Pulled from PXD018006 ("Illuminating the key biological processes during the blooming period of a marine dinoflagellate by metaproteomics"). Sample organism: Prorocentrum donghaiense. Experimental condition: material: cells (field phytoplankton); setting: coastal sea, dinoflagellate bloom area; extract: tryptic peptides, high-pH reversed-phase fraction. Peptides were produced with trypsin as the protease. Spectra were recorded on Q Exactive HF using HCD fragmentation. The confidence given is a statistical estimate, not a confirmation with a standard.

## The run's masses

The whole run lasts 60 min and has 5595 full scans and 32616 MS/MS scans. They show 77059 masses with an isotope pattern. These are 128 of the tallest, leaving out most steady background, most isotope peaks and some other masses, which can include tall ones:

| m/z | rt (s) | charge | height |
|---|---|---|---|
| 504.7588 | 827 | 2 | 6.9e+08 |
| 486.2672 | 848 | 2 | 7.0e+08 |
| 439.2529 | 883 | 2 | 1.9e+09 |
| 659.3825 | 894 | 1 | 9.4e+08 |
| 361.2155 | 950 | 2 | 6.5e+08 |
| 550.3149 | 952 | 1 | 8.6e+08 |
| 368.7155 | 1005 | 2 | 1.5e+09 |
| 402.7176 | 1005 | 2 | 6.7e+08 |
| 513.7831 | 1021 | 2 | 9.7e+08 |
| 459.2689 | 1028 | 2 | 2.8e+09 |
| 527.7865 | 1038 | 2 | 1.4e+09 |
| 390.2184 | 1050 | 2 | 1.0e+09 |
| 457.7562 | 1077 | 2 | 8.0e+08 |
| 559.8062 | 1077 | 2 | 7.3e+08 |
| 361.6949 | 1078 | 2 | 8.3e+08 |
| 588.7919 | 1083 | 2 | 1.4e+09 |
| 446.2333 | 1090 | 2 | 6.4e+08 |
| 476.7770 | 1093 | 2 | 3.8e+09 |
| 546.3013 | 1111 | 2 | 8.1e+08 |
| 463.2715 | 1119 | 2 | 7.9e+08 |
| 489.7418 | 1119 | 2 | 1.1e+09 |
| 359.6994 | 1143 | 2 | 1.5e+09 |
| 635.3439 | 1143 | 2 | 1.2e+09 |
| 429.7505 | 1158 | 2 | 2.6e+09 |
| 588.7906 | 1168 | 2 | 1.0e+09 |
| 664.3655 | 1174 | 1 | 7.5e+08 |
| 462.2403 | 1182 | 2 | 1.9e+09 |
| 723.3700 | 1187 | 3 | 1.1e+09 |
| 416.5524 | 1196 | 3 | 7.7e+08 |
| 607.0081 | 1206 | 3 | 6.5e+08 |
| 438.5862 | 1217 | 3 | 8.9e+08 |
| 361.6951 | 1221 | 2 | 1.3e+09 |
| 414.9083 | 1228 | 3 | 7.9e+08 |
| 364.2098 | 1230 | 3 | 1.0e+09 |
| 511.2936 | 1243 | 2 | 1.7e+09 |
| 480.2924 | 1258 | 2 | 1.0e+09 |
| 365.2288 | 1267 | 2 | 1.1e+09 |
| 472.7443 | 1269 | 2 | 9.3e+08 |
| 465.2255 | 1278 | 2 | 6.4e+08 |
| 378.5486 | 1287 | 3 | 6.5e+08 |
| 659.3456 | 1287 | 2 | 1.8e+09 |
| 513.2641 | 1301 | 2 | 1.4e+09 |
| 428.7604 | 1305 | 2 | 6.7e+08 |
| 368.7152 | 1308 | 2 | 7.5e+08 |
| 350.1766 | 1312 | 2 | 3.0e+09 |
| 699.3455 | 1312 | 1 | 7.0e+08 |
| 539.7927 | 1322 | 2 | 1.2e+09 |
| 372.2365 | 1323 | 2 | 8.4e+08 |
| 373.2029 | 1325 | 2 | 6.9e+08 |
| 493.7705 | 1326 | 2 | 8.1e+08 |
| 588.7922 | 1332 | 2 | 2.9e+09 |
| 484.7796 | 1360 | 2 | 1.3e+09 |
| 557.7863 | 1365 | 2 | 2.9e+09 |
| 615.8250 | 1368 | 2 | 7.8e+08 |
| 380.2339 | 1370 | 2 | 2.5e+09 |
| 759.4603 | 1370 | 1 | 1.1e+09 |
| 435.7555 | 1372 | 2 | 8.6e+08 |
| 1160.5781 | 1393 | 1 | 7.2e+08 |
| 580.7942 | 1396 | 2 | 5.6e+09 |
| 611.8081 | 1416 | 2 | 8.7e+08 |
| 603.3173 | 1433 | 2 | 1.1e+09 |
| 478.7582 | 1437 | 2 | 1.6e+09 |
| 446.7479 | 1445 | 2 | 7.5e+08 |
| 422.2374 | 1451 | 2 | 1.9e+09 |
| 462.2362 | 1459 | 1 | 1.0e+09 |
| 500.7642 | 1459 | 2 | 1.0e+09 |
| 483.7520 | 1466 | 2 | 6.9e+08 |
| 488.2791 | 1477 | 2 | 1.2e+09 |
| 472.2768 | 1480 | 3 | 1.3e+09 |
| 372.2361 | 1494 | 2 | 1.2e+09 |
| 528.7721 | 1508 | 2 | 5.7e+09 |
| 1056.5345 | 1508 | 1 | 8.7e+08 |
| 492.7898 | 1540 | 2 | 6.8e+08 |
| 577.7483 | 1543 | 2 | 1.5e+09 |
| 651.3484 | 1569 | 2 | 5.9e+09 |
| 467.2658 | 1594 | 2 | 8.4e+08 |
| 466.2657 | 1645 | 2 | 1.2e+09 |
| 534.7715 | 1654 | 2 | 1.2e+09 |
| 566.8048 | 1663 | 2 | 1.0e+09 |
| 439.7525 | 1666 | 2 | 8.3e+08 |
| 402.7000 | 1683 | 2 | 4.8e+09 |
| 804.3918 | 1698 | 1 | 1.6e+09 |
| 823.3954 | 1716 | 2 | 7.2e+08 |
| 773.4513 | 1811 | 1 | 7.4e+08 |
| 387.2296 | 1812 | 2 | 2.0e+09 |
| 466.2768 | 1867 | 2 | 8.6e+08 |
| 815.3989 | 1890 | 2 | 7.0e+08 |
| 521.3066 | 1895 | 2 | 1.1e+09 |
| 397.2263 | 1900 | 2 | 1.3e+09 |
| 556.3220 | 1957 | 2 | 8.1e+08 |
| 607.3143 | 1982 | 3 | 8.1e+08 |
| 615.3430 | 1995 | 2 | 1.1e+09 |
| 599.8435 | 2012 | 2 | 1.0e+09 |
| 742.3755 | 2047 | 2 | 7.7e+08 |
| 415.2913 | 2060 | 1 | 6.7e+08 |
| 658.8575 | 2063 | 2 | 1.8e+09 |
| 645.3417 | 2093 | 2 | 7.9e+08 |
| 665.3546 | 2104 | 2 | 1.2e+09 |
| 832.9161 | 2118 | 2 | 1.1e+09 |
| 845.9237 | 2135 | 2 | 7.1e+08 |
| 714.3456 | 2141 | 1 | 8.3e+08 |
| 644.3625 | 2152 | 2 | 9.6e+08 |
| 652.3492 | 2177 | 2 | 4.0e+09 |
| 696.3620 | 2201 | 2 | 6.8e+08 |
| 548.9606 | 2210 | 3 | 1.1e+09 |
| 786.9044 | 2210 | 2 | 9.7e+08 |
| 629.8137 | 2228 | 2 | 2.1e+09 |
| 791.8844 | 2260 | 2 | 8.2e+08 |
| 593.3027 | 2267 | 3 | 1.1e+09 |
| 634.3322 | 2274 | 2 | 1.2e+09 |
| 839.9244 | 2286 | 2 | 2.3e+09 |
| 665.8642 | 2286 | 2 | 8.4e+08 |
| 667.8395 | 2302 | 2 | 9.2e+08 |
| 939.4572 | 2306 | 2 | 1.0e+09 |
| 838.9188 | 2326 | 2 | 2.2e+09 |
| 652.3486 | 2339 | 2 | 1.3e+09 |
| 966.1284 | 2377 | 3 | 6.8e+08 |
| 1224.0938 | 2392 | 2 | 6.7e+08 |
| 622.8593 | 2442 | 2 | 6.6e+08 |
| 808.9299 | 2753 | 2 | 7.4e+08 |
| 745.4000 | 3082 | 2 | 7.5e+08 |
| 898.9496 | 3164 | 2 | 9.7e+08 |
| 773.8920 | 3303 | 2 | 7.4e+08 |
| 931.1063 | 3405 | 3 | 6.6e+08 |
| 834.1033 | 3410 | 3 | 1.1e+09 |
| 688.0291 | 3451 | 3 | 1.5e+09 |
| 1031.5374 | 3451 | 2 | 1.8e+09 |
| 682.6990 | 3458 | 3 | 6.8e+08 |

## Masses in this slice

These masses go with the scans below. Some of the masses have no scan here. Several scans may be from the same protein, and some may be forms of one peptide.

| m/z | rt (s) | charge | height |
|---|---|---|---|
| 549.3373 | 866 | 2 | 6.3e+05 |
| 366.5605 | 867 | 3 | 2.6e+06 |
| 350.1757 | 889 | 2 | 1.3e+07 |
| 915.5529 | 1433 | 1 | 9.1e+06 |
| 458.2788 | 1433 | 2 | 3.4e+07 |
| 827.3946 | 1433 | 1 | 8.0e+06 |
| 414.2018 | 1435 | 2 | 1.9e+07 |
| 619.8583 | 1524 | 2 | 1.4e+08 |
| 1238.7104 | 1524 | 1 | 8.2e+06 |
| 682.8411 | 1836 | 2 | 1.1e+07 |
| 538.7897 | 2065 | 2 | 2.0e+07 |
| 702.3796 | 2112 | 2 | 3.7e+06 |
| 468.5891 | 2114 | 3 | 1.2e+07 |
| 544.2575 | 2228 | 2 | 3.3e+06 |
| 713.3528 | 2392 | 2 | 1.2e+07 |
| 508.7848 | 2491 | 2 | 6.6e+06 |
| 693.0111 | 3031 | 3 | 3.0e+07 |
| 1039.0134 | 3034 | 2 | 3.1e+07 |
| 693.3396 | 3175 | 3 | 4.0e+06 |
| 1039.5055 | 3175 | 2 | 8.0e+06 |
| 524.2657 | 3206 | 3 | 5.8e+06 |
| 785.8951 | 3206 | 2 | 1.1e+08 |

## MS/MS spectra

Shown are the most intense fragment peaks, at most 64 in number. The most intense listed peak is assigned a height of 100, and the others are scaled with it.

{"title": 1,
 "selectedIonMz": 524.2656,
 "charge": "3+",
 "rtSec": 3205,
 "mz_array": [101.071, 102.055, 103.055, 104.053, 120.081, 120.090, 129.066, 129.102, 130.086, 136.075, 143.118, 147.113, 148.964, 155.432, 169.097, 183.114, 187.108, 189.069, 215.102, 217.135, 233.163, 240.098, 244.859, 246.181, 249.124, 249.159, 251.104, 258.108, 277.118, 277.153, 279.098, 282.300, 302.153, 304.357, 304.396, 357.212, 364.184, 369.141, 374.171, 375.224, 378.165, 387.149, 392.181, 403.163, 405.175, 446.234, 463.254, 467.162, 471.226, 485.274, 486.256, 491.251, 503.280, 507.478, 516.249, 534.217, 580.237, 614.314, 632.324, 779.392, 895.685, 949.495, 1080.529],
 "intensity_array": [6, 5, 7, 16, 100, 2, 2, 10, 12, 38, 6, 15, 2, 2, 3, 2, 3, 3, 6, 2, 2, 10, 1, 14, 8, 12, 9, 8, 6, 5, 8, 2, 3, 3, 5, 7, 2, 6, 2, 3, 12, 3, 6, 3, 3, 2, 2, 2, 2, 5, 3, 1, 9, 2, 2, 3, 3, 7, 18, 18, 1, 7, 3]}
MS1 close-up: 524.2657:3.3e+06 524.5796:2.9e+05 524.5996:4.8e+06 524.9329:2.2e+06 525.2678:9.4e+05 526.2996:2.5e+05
Match: VDYIMGLFEQEVK - 0.99
Source protein: 60S ribosomal protein L3 (PCOR1329_LOCUS8019, A0ABN9Q1V9, Prorocentrum cordatum)
Ion assignments: 147.113 is y1 +K | 246.181 is y2 +V | 375.224 is y3 +E | 503.280 is y4 +Q | 632.324 is y5 +E | 779.392 is y6 +F | 949.495 is y8 +GL | 1080.529 is y9 +M | 215.102 is b2 +VD | 378.165 is b3 +Y | 491.251 is b4 +I | 129.102 is y1-H2O | 130.086 is y1-NH3 | 357.212 is y3-H2O | 485.274 is y4-H2O | 486.256 is y4-NH3 | 614.314 is y5-H2O | 187.108 is a2 | 463.254 is a4 | 189.069 is MG internal | 240.098 is EQ-H2O internal | 249.124 is FE-CO internal | 249.159 is YI-CO internal | 251.104 is DY-CO internal | 258.108 is EQ internal | 277.118 is FE internal | 277.153 is YI internal | 279.098 is DY internal | 302.153 is IMG internal | 369.141 is EQE-H2O internal | 387.149 is EQE internal | 392.181 is DYI internal | 405.175 is FEQ internal | 534.217 is FEQE internal | 101.071 is Q immonium | 102.055 is E immonium | 104.053 is M immonium | 120.081 is F immonium | 136.075 is Y immonium

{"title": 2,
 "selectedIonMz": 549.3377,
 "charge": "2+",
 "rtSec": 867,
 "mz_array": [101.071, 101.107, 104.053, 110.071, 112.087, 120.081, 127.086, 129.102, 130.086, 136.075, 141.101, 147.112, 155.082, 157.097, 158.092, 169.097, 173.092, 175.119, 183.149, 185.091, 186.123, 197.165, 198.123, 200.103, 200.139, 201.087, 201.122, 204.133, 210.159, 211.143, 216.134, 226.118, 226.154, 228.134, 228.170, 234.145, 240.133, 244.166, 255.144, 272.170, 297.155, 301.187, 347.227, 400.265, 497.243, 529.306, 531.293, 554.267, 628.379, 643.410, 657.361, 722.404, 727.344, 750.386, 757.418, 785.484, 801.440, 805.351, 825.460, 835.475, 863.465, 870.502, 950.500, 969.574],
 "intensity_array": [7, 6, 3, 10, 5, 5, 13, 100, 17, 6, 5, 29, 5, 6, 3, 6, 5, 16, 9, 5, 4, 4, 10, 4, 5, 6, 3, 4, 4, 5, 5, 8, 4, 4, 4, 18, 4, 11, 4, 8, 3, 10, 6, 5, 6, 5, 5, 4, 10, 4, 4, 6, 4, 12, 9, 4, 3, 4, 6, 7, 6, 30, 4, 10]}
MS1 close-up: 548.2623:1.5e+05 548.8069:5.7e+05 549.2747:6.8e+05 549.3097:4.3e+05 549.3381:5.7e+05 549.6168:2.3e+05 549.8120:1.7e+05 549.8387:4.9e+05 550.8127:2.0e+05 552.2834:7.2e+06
Match: KVLEVEKPR - 0.99
Source protein: Kinesin-like protein (PCOR1329_LOCUS17850, A0ABN9R5T4, Prorocentrum cordatum)
Ion assignments: 175.119 is y1 +R | 272.170 is y2 +P | 400.265 is y3 +K | 529.306 is y4 +E | 628.379 is y5 +V | 757.418 is y6 +E | 870.502 is y7 +L | 969.574 is y8 +V | 228.170 is b2 +KV | 158.092 is y1-NH3 | 255.144 is y2-NH3 | 210.159 is b2-H2O | 211.143 is b2-NH3 | 101.107 is a1 | 112.087 is R-NH3 immonium

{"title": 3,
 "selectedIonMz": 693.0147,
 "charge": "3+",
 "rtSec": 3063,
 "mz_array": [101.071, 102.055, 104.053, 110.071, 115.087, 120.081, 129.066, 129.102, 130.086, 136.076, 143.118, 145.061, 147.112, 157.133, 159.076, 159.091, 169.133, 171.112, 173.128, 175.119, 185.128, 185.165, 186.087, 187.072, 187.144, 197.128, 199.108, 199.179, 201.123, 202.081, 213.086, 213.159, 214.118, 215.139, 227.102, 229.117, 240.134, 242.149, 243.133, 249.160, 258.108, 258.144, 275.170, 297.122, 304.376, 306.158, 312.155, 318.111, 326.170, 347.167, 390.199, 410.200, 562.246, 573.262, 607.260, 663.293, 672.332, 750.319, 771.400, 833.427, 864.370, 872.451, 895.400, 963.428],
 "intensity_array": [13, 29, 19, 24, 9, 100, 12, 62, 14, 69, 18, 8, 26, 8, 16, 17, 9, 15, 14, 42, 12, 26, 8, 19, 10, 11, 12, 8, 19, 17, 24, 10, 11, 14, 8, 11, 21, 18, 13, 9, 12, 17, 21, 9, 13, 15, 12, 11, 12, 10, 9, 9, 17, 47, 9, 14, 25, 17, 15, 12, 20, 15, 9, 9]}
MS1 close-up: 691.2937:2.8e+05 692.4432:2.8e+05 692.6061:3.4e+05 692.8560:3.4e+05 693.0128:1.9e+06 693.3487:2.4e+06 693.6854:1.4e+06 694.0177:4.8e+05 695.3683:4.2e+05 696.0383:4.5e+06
Match: AGIANLFGLAGEVNSTGDDQK - 0.99
Source protein: Fructose-1,6-bisphosphatase, cytosolic (PCOR1329_LOCUS28817, A0ABN9SFS9, Prorocentrum cordatum)
Ion assignments: 147.112 is y1 +K | 275.170 is y2 +Q | 390.199 is y3 +D | 562.246 is y5 +GD | 663.293 is y6 +T | 750.319 is y7 +S | 864.370 is y8 +N | 963.428 is y9 +V | 129.066 is b2 +AG | 242.149 is b3 +I | 129.102 is y1-H2O | 130.086 is y1-NH3 | 258.144 is y2-NH3 | 410.200 is b5-NH3 | 101.071 is a2 | 258.108 is AGE internal | 102.055 is E immonium | 120.081 is F immonium

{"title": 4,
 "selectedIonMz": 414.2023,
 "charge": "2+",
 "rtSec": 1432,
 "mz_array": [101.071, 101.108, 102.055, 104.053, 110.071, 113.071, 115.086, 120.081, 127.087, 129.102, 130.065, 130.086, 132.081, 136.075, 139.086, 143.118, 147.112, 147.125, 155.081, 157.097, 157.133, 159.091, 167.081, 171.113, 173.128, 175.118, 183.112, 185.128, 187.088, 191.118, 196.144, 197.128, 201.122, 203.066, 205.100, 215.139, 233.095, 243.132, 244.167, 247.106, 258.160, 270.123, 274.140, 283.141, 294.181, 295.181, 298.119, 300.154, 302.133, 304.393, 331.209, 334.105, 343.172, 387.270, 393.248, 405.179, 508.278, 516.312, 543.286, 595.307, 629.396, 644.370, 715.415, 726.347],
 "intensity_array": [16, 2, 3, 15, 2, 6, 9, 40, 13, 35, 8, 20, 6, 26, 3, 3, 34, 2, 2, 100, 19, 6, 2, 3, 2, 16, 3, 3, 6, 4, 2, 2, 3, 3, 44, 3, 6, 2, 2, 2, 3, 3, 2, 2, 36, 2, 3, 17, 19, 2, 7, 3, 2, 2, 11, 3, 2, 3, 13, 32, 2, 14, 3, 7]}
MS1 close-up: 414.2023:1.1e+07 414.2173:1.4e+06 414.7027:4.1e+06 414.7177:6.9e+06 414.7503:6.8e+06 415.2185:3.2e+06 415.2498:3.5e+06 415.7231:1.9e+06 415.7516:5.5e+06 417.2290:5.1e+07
Match: TMSDVFK - 0.99
Source protein: RRM domain-containing protein (PCOR1329_LOCUS51424, A0ABN9UT49, Prorocentrum cordatum)
Ion assignments: 147.112 is y1 +K | 294.181 is y2 +F | 393.248 is y3 +V | 508.278 is y4 +D | 595.307 is y5 +S | 726.347 is y6 +M | 233.095 is b2 +TM | 129.102 is y1-H2O | 130.086 is y1-NH3 | 205.100 is a2 | 302.133 is SDV internal | 334.105 is MSD internal | 101.108 is K immonium | 104.053 is M immonium | 120.081 is F immonium

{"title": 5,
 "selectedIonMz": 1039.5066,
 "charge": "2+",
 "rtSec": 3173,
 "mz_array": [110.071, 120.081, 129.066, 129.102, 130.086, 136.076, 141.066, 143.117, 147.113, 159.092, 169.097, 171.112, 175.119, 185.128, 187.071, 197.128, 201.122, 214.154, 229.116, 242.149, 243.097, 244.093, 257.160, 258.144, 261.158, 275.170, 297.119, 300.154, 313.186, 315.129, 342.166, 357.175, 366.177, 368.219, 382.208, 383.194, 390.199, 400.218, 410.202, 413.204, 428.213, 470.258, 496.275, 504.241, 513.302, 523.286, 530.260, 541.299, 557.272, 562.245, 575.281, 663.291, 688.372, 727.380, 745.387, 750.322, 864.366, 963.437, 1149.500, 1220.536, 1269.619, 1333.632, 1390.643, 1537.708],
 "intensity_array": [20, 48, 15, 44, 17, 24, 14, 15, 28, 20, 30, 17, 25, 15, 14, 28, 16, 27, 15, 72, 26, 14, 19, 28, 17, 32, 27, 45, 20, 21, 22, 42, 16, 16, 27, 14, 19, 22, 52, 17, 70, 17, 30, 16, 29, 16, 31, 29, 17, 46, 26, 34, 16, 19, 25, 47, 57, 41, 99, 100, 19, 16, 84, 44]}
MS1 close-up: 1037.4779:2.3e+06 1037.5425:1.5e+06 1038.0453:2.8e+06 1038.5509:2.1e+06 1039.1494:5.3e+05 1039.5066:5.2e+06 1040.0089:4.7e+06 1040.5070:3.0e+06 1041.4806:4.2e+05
Relative to scan 3, this peptide measures about 0.98 Da heavier. The peaks in common include scan 3's y1, y2, y3, y5, y6, y7, y8 and y9.
Match: AGIAN(deam)LFGLAGEVNSTGDDQK - 0.99
Source protein: Fructose-1,6-bisphosphatase, cytosolic (PCOR1329_LOCUS28817, A0ABN9SFS9, Prorocentrum cordatum)
Ion assignments: 147.113 is y1 +K | 275.170 is y2 +Q | 390.199 is y3 +D | 562.245 is y5 +GD | 663.291 is y6 +T | 750.322 is y7 +S | 864.366 is y8 +N | 963.437 is y9 +V | 1149.500 is y11 +GE | 1220.536 is y12 +A | 1333.632 is y13 +L | 1390.643 is y14 +G | 1537.708 is y15 +F | 129.066 is b2 +AG | 242.149 is b3 +I | 313.186 is b4 +A | 428.213 is b5 +N(deam) | 541.299 is b6 +L | 688.372 is b7 +F | 745.387 is b8 +G | 129.102 is y1-H2O | 130.086 is y1-NH3 | 257.160 is y2-H2O | 258.144 is y2-NH3 | 410.202 is b5-H2O | 523.286 is b6-H2O | 727.380 is b8-H2O | 214.154 is a3 | 400.218 is a5 | 513.302 is a6 | 143.117 is GI-CO internal | 171.112 is GI internal | 185.128 is IA internal | 187.071 is AN(deam) internal | 201.122 is N(deam)L-CO internal | 229.116 is N(deam)L internal | 244.093 is DQ internal | 261.158 is LF internal | 300.154 is IAN(deam) internal | 357.175 is GIAN(deam) internal | 120.081 is F immonium

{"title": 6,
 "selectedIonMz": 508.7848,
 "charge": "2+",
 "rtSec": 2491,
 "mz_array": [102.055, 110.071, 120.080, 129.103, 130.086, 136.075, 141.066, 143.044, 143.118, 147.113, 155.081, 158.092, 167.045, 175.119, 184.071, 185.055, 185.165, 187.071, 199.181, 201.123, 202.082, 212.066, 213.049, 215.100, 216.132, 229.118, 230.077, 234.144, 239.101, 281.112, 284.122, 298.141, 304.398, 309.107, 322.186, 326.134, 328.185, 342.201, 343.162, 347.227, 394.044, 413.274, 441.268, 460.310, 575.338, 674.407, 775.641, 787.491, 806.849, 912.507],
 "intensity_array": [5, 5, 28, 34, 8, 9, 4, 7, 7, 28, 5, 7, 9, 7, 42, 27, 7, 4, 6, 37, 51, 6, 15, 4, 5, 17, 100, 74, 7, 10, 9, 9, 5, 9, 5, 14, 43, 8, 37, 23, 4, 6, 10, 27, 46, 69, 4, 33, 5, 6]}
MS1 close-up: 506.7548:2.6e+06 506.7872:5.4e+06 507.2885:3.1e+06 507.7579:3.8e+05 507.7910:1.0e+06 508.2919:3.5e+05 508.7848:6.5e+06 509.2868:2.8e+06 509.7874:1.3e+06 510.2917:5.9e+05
Match: NDLVDLLSK - 0.99
Source protein: Kinesin-like protein (PCOR1329_LOCUS17850, A0ABN9R5T4, Prorocentrum cordatum)
Ion assignments: 147.113 is y1 +K | 234.144 is y2 +S | 347.227 is y3 +L | 460.310 is y4 +L | 575.338 is y5 +D | 674.407 is y6 +V | 787.491 is y7 +L | 230.077 is b2 +ND | 343.162 is b3 +L | 129.103 is y1-H2O | 130.086 is y1-NH3 | 216.132 is y2-H2O | 212.066 is b2-H2O | 213.049 is b2-NH3 | 326.134 is b3-NH3 | 202.082 is a2 | 201.123 is LS internal | 215.100 is VD internal | 229.118 is DL internal | 328.185 is DLV internal | 342.201 is DLL internal | 441.268 is LVDL internal

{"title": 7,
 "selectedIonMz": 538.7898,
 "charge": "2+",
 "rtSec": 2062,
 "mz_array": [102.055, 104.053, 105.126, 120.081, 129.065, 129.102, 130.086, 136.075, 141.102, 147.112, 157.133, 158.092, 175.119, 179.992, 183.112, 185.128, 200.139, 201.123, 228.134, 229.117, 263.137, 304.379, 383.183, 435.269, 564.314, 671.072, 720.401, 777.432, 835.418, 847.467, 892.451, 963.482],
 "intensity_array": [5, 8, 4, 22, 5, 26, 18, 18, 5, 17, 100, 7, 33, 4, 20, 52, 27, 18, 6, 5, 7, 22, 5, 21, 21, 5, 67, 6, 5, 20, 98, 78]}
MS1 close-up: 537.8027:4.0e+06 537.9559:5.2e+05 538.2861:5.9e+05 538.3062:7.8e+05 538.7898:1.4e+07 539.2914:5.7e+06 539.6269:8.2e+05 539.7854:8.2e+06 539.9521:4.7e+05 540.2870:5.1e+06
Match: IAGDGVELFR - 0.99
Source protein: Signal recognition particle 54 kDa protein (PCOR1329_LOCUS38643, A0ABN9TFN8, Prorocentrum cordatum)
Ion assignments: 175.119 is y1 +R | 435.269 is y3 +LF | 564.314 is y4 +E | 720.401 is y6 +GV | 835.418 is y7 +D | 892.451 is y8 +G | 963.482 is y9 +A | 185.128 is b2 +IA | 158.092 is y1-NH3 | 157.133 is a2 | 129.065 is AG internal | 201.123 is VE-CO internal | 229.117 is VE internal | 102.055 is E immonium | 120.081 is F immonium

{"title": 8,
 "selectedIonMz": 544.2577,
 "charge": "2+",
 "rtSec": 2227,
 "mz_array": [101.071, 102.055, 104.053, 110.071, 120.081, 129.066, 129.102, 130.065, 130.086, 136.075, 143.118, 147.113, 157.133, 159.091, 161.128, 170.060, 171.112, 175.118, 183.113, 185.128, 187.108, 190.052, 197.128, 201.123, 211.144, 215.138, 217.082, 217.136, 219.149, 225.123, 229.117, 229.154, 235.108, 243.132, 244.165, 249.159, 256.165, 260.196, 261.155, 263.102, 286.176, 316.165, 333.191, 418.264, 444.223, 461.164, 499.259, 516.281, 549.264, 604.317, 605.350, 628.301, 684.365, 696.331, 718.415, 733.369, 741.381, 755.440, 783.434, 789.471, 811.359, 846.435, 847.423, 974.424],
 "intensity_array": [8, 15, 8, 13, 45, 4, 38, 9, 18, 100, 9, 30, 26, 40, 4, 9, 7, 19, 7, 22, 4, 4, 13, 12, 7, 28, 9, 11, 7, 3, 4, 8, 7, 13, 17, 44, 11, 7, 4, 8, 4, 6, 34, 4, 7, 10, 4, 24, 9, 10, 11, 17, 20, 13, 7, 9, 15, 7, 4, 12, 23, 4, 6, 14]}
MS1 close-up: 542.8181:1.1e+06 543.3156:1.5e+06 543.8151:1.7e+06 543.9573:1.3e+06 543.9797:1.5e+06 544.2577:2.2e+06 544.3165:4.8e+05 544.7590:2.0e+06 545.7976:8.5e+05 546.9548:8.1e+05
Match: IYDFSEWK - 0.99
Source protein: Cytochrome b5 heme-binding domain-containing protein (PCOR1329_LOCUS56117, A0ABN9VA72, Prorocentrum cordatum)
Ion assignments: 147.113 is y1 +K | 333.191 is y2 +W | 549.264 is y4 +SE | 696.331 is y5 +F | 811.359 is y6 +D | 974.424 is y7 +Y | 129.102 is y1-H2O | 130.086 is y1-NH3 | 316.165 is y2-NH3 | 444.223 is y3-H2O | 249.159 is a2 | 217.082 is SE internal | 235.108 is FS internal | 263.102 is DF internal | 102.055 is E immonium | 120.081 is F immonium | 136.075 is Y immonium | 159.091 is W immonium

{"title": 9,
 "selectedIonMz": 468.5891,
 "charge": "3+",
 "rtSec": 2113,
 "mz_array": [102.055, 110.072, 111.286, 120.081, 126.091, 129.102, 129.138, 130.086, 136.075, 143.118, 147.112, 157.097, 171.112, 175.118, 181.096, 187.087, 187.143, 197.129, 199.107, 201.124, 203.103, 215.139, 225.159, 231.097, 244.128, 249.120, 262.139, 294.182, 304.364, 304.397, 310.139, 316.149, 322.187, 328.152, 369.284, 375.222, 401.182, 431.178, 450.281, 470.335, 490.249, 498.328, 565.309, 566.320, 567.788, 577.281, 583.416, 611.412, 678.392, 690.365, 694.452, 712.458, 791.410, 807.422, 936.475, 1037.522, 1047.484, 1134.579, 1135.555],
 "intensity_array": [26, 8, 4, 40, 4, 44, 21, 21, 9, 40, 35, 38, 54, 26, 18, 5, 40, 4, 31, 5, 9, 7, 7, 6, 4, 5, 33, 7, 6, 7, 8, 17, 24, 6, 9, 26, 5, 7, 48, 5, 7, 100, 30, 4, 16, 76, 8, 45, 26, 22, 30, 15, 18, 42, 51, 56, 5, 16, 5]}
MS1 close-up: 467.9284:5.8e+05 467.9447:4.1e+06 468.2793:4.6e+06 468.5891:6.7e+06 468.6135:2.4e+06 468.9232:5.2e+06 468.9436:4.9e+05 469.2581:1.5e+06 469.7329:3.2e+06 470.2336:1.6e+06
Match: VGLPTEELDKFR - 0.99
Source protein: Kinesin-like protein (PCOR1329_LOCUS17850, A0ABN9R5T4, Prorocentrum cordatum)
Ion assignments: 175.118 is y1 +R | 322.187 is y2 +F | 450.281 is y3 +K | 565.309 is y4 +D | 678.392 is y5 +L | 936.475 is y7 +EE | 1037.522 is y8 +T | 1134.579 is y9 +P | 567.788 is y9++ | 157.097 is b2 +VG | 129.102 is a2 | 310.139 is PTE-H2O internal | 328.152 is PTE internal | 102.055 is E immonium | 120.081 is F immonium

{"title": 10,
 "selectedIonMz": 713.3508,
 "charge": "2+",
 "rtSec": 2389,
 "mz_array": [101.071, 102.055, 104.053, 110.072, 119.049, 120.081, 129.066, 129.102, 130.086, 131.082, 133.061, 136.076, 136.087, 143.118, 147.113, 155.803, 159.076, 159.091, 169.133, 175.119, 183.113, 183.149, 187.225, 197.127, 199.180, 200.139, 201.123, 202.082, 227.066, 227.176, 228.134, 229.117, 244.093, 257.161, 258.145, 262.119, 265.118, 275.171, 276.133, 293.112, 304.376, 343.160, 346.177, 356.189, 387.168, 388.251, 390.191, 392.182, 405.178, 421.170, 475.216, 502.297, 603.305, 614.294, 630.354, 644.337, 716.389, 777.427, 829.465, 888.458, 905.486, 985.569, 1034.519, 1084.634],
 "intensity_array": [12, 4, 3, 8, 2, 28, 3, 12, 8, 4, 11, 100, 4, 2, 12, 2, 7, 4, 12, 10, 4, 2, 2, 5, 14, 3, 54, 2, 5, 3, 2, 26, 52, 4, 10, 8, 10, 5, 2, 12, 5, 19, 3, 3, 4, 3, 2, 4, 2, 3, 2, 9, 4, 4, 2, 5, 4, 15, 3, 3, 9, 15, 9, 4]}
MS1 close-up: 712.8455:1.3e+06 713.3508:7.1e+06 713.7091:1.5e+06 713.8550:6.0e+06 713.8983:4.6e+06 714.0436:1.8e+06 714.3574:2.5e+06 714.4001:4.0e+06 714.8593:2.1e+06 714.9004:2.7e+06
Match: DLYEQFQNLQK - 0.99
Source protein: Signal recognition particle 54 kDa protein (PCOR1329_LOCUS38643, A0ABN9TFN8, Prorocentrum cordatum)
Ion assignments: 147.113 is y1 +K | 275.171 is y2 +Q | 388.251 is y3 +L | 502.297 is y4 +N | 630.354 is y5 +Q | 777.427 is y6 +F | 905.486 is y7 +Q | 1034.519 is y8 +E | 229.117 is b2 +DL | 392.182 is b3 +Y | 129.102 is y1-H2O | 130.086 is y1-NH3 | 257.161 is y2-H2O | 258.145 is y2-NH3 | 888.458 is y7-NH3 | 201.123 is a2 | 200.139 is NL-CO internal | 228.134 is NL internal | 265.118 is YE-CO internal | 276.133 is QF internal | 293.112 is YE internal | 356.189 is QNL internal | 387.168 is EQF-H2O internal | 405.178 is EQF internal | 421.170 is YEQ internal | 101.071 is Q immonium | 102.055 is E immonium | 120.081 is F immonium | 136.076 is Y immonium

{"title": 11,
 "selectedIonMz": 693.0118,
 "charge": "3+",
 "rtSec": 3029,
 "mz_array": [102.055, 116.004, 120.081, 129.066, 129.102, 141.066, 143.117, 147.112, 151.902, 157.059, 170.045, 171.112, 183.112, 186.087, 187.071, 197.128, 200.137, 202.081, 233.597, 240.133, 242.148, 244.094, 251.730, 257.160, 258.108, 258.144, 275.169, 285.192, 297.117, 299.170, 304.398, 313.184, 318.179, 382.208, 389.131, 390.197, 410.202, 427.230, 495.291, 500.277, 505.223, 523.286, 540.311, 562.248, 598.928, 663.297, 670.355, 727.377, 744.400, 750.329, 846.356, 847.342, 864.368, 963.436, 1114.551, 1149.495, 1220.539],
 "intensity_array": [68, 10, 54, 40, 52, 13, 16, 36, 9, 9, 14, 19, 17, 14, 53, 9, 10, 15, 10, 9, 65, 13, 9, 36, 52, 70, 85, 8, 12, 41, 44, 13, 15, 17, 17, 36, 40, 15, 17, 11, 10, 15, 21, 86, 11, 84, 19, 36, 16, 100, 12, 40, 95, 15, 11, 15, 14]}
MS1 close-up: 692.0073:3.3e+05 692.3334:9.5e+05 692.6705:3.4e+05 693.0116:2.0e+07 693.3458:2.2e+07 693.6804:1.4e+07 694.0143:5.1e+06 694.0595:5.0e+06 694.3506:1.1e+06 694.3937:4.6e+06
Same precursor as scan 3. The peaks in common include that scan's y1, y2, y3, y5, y6, y7, y8 and y9.
Match: AGIANLFGLAGEVNSTGDDQK - 0.99
Source protein: Fructose-1,6-bisphosphatase, cytosolic (PCOR1329_LOCUS28817, A0ABN9SFS9, Prorocentrum cordatum)
Ion assignments: 147.112 is y1 +K | 275.169 is y2 +Q | 390.197 is y3 +D | 505.223 is y4 +D | 562.248 is y5 +G | 663.297 is y6 +T | 750.329 is y7 +S | 864.368 is y8 +N | 963.436 is y9 +V | 1149.495 is y11 +GE | 1220.539 is y12 +A | 129.066 is b2 +AG | 242.148 is b3 +I | 313.184 is b4 +A | 427.230 is b5 +N | 540.311 is b6 +L | 744.400 is b8 +FG | 129.102 is y1-H2O | 257.160 is y2-H2O | 258.144 is y2-NH3 | 846.356 is y8-H2O | 847.342 is y8-NH3 | 410.202 is b5-NH3 | 523.286 is b6-NH3 | 670.355 is b7-NH3 | 727.377 is b8-NH3 | 285.192 is a4 | 143.117 is GI-CO internal | 171.112 is GI internal | 186.087 is AN internal | 187.071 is GE internal | 202.081 is NS internal | 244.094 is DQ internal | 258.108 is AGE internal | 299.170 is IAN internal | 318.179 is LFG internal | 389.131 is TGDD internal | 102.055 is E immonium | 120.081 is F immonium

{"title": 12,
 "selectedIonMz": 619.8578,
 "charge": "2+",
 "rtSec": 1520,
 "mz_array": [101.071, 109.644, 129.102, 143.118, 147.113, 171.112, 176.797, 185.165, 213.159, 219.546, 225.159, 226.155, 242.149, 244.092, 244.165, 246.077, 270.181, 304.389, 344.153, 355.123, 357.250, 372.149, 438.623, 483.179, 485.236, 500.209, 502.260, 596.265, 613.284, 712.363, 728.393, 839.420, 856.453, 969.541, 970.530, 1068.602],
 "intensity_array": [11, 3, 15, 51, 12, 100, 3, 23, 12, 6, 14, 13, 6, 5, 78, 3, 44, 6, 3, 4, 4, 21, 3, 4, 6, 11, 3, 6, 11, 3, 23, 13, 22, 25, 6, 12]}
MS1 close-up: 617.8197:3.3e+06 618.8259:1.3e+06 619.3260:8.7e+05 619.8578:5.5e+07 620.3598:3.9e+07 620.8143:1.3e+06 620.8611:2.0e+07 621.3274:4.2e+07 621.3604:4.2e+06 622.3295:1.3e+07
Match: VAVLQDQQIPK - 0.99
Source protein: D-isomer specific 2-hydroxyacid dehydrogenase NAD-binding domain-containing protein (PCOR1329_LOCUS80865, A0ABN9XXY3, Prorocentrum cordatum)
Ion assignments: 147.113 is y1 +K | 244.165 is y2 +P | 357.250 is y3 +I | 728.393 is y6 +DQQ | 856.453 is y7 +Q | 969.541 is y8 +L | 1068.602 is y9 +V | 171.112 is b2 +VA | 270.181 is b3 +V | 129.102 is y1-H2O | 226.155 is y2-H2O | 839.420 is y7-NH3 | 143.118 is a2 | 185.165 is VL-CO internal | 213.159 is VL internal | 242.149 is LQ internal | 244.092 is QD internal | 372.149 is QDQ internal | 485.236 is LQDQ internal | 500.209 is QDQQ internal | 101.071 is Q immonium

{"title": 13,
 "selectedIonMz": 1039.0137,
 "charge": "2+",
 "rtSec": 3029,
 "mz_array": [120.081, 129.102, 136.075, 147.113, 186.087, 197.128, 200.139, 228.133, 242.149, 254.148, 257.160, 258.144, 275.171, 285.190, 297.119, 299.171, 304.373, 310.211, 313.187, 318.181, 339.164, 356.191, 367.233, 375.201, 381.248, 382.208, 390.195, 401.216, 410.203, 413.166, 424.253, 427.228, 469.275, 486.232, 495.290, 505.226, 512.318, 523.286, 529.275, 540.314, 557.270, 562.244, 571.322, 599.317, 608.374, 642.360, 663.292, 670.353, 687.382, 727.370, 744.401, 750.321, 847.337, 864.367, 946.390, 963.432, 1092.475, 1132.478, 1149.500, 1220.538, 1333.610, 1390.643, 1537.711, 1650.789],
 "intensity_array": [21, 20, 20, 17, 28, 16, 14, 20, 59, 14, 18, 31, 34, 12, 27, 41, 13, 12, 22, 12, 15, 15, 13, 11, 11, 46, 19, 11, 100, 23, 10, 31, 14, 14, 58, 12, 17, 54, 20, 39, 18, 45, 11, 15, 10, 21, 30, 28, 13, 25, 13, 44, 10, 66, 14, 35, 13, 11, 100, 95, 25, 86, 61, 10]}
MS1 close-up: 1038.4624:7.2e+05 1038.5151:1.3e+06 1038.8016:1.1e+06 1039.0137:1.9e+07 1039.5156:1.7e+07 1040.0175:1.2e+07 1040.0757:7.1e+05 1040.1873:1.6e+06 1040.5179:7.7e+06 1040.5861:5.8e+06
The same neutral mass as scan 11, in a different charge state and at about the same time. Recurring here: that scan's y4, y5, y6, y7, y8, y9, y11 and y12.
Match: AGIANLFGLAGEVNSTGDDQK - 0.99
Source protein: Fructose-1,6-bisphosphatase, cytosolic (PCOR1329_LOCUS28817, A0ABN9SFS9, Prorocentrum cordatum)
Ion assignments: 147.113 is y1 +K | 275.171 is y2 +Q | 390.195 is y3 +D | 505.226 is y4 +D | 562.244 is y5 +G | 663.292 is y6 +T | 750.321 is y7 +S | 864.367 is y8 +N | 963.432 is y9 +V | 1092.475 is y10 +E | 1149.500 is y11 +G | 1220.538 is y12 +A | 1333.610 is y13 +L | 1390.643 is y14 +G | 1537.711 is y15 +F | 1650.789 is y16 +L | 242.149 is b3 +AGI | 313.187 is b4 +A | 427.228 is b5 +N | 540.314 is b6 +L | 687.382 is b7 +F | 744.401 is b8 +G | 129.102 is y1-H2O | 257.160 is y2-H2O | 258.144 is y2-NH3 | 847.337 is y8-NH3 | 1132.478 is y11-NH3 | 410.203 is b5-NH3 | 523.286 is b6-NH3 | 670.353 is b7-NH3 | 727.370 is b8-NH3 | 285.190 is a4 | 512.318 is a6 | 186.087 is AN internal | 200.139 is NL-CO internal | 228.133 is NL internal | 299.171 is IAN internal | 318.181 is LFG internal | 356.191 is GIAN internal | 375.201 is NLF internal | 120.081 is F immonium

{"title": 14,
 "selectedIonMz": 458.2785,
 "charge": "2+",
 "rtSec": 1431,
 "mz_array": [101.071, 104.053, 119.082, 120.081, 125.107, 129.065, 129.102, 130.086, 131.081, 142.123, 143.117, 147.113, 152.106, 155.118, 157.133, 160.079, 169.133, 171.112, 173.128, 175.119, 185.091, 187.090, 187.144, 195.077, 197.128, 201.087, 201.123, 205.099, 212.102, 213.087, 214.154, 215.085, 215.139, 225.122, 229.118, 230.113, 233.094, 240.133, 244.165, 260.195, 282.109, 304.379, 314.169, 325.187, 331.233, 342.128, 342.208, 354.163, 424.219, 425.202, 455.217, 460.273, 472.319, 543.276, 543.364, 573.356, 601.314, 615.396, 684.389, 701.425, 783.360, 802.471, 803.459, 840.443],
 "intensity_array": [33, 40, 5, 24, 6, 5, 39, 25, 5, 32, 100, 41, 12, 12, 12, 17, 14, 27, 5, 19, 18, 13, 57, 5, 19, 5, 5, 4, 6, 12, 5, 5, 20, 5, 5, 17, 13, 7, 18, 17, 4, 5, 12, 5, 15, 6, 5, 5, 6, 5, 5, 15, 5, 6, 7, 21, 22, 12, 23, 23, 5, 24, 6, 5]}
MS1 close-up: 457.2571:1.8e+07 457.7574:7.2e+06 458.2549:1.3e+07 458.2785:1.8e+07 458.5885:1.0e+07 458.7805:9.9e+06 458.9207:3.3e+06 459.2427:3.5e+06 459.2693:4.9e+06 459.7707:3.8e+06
Match: LTQIEALK - 0.99
Source protein: Uncharacterized protein (PCOR1329_LOCUS14831, A0ABN9QTM7, Prorocentrum cordatum)
Ion assignments: 147.113 is y1 +K | 260.195 is y2 +L | 331.233 is y3 +A | 460.273 is y4 +E | 573.356 is y5 +I | 701.425 is y6 +Q | 802.471 is y7 +T | 215.139 is b2 +LT | 129.102 is y1-H2O | 130.086 is y1-NH3 | 684.389 is y6-NH3 | 342.208 is y6-H2O++ | 197.128 is b2-H2O | 325.187 is b3-H2O | 187.144 is a2 | 314.169 is IEA internal | 101.071 is Q immonium

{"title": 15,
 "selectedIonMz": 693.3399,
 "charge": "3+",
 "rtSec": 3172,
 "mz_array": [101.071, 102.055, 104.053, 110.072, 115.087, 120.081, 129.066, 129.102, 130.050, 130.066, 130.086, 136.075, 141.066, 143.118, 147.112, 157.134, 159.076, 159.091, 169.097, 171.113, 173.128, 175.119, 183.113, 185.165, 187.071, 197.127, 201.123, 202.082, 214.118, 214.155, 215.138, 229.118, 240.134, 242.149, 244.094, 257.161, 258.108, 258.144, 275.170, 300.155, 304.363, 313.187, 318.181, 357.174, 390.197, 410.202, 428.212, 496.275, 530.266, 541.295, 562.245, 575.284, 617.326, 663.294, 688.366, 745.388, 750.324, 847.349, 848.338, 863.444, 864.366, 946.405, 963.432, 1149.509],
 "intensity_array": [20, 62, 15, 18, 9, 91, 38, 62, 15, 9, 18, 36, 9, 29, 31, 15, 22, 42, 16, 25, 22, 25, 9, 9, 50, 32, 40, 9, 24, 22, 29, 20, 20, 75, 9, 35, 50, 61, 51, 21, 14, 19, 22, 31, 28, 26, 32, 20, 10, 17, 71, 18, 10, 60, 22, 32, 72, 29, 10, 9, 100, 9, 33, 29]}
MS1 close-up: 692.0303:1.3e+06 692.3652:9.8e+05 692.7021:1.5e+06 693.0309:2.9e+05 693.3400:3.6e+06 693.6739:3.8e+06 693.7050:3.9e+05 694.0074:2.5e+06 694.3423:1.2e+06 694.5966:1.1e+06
The same neutral mass as scan 5, in a different charge state and at about the same time. Shared peaks include that scan's y2, y3, y5, y6, y7, y8, y9 and y11.
Match: AGIAN(deam)LFGLAGEVNSTGDDQK - 0.99
Source protein: Fructose-1,6-bisphosphatase, cytosolic (PCOR1329_LOCUS28817, A0ABN9SFS9, Prorocentrum cordatum)
Ion assignments: 147.112 is y1 +K | 275.170 is y2 +Q | 390.197 is y3 +D | 562.245 is y5 +GD | 663.294 is y6 +T | 750.324 is y7 +S | 864.366 is y8 +N | 963.432 is y9 +V | 1149.509 is y11 +GE | 129.066 is b2 +AG | 242.149 is b3 +I | 313.187 is b4 +A | 428.212 is b5 +N(deam) | 541.295 is b6 +L | 688.366 is b7 +F | 745.388 is b8 +G | 129.102 is y1-H2O | 130.086 is y1-NH3 | 257.161 is y2-H2O | 258.144 is y2-NH3 | 847.349 is y8-NH3 | 946.405 is y9-NH3 | 410.202 is b5-H2O | 101.071 is a2 | 214.155 is a3 | 141.066 is TG-H2O internal | 143.118 is GI-CO internal | 159.076 is TG internal | 171.113 is GI internal | 187.071 is AN(deam) internal | 201.123 is N(deam)L-CO internal | 202.082 is NS internal | 214.118 is VN internal | 229.118 is N(deam)L internal | 244.094 is DQ internal | 258.108 is AGE internal | 300.155 is IAN(deam) internal | 318.181 is LFG internal | 357.174 is GIAN(deam) internal | 102.055 is E immonium | 120.081 is F immonium

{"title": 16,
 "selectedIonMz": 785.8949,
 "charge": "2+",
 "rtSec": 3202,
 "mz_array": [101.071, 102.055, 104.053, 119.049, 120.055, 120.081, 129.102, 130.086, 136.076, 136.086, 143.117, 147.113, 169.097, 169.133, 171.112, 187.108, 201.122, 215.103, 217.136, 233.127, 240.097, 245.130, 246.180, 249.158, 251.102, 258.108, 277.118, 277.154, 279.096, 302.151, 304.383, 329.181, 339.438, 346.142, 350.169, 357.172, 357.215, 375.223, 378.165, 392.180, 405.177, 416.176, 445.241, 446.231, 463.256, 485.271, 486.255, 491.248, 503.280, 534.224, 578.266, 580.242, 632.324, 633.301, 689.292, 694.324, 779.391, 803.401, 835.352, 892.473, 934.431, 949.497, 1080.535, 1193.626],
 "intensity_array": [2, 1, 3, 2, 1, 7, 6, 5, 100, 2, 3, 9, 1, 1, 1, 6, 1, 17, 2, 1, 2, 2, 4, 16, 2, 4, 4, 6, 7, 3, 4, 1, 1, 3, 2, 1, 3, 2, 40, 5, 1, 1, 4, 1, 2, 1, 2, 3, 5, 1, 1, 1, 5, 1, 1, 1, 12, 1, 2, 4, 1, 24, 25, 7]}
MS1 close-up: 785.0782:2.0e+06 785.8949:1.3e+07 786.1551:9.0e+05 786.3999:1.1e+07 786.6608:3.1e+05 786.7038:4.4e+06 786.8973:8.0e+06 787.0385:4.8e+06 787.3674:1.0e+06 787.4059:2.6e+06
Same neutral mass as scan 1, in a different charge state and at about the same time. Shared peaks include scan 1's y1, y2, y3, y4, y5, y6, y8 and y9.
Match: VDYIMGLFEQEVK - 0.99
Source protein: 60S ribosomal protein L3 (PCOR1329_LOCUS8019, A0ABN9Q1V9, Prorocentrum cordatum)
Ion assignments: 147.113 is y1 +K | 246.180 is y2 +V | 375.223 is y3 +E | 503.280 is y4 +Q | 632.324 is y5 +E | 779.391 is y6 +F | 892.473 is y7 +L | 949.497 is y8 +G | 1080.535 is y9 +M | 1193.626 is y10 +I | 215.103 is b2 +VD | 378.165 is b3 +Y | 491.248 is b4 +I | 129.102 is y1-H2O | 130.086 is y1-NH3 | 357.215 is y3-H2O | 485.271 is y4-H2O | 486.255 is y4-NH3 | 187.108 is a2 | 350.169 is a3 | 463.256 is a4 | 143.117 is GL-CO internal | 171.112 is GL internal | 217.136 is IM-CO internal | 240.097 is EQ-H2O internal | 245.130 is IM internal | 249.158 is YI-CO internal | 251.102 is DY-CO internal | 258.108 is EQ internal | 277.118 is FE internal | 277.154 is YI internal | 279.096 is DY internal | 302.151 is IMG internal | 392.180 is DYI internal | 405.177 is FEQ internal | 101.071 is Q immonium | 102.055 is E immonium | 104.053 is M immonium | 120.081 is F immonium | 136.076 is Y immonium

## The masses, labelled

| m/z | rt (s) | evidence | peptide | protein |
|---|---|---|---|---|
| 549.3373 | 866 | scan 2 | KVLEVEKPR | Kinesin-like protein (A0ABN9R5T4) |
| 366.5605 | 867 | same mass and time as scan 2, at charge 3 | KVLEVEKPR | Kinesin-like protein (A0ABN9R5T4) |
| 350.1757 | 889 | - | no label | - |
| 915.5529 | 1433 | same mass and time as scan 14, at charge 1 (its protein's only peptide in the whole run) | LTQIEALK | Uncharacterized protein (A0ABN9QTM7) (rests on one peptide) |
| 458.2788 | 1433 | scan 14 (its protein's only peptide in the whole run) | LTQIEALK | Uncharacterized protein (A0ABN9QTM7) (rests on one peptide) |
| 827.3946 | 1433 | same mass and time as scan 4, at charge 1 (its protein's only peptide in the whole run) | TMSDVFK | RRM domain-containing protein (A0ABN9UT49) (rests on one peptide) |
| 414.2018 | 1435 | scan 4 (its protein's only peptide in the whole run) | TMSDVFK | RRM domain-containing protein (A0ABN9UT49) (rests on one peptide) |
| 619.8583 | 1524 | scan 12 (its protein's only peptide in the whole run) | VAVLQDQQIPK | D-isomer specific 2-hydroxyacid dehydrogenase NAD-binding domain-containing protein (A0ABN9XXY3) (rests on one peptide) |
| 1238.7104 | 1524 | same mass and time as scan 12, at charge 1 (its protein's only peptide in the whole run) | VAVLQDQQIPK | D-isomer specific 2-hydroxyacid dehydrogenase NAD-binding domain-containing protein (A0ABN9XXY3) (rests on one peptide) |
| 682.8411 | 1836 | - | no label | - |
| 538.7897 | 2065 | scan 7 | IAGDGVELFR | Signal recognition particle 54 kDa protein (A0ABN9TFN8) |
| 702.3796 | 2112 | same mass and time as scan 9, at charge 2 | VGLPTEELDKFR | Kinesin-like protein (A0ABN9R5T4) |
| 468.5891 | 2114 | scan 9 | VGLPTEELDKFR | Kinesin-like protein (A0ABN9R5T4) |
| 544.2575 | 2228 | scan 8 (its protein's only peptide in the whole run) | IYDFSEWK | Cytochrome b5 heme-binding domain-containing protein (A0ABN9VA72) (rests on one peptide) |
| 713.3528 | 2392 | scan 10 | DLYEQFQNLQK | Signal recognition particle 54 kDa protein (A0ABN9TFN8) |
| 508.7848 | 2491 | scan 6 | NDLVDLLSK | Kinesin-like protein (A0ABN9R5T4) |
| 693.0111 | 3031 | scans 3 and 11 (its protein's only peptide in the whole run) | AGIANLFGLAGEVNSTGDDQK | Fructose-1,6-bisphosphatase, cytosolic (A0ABN9SFS9) (rests on one peptide) |
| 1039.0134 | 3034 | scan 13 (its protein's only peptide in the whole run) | AGIANLFGLAGEVNSTGDDQK | Fructose-1,6-bisphosphatase, cytosolic (A0ABN9SFS9) (rests on one peptide) |
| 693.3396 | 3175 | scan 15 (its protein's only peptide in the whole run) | AGIAN(deam)LFGLAGEVNSTGDDQK | Fructose-1,6-bisphosphatase, cytosolic (A0ABN9SFS9) (rests on one peptide) |
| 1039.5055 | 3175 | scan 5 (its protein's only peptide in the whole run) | AGIAN(deam)LFGLAGEVNSTGDDQK | Fructose-1,6-bisphosphatase, cytosolic (A0ABN9SFS9) (rests on one peptide) |
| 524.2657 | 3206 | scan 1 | VDYIMGLFEQEVK | 60S ribosomal protein L3 (A0ABN9Q1V9) |
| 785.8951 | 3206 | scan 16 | VDYIMGLFEQEVK | 60S ribosomal protein L3 (A0ABN9Q1V9) |

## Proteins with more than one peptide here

- Scans 2, 6 and 9: 3 peptides of Kinesin-like protein (PCOR1329_LOCUS17850, A0ABN9R5T4, Prorocentrum cordatum). These scans cover residues 422-430, 459-470 and 778-786 of its 992 residues.
- Scans 7 and 10: 2 peptides of Signal recognition particle 54 kDa protein (PCOR1329_LOCUS38643, A0ABN9TFN8, Prorocentrum cordatum). These scans cover residues 171-180 and 332-342 of its 517 residues.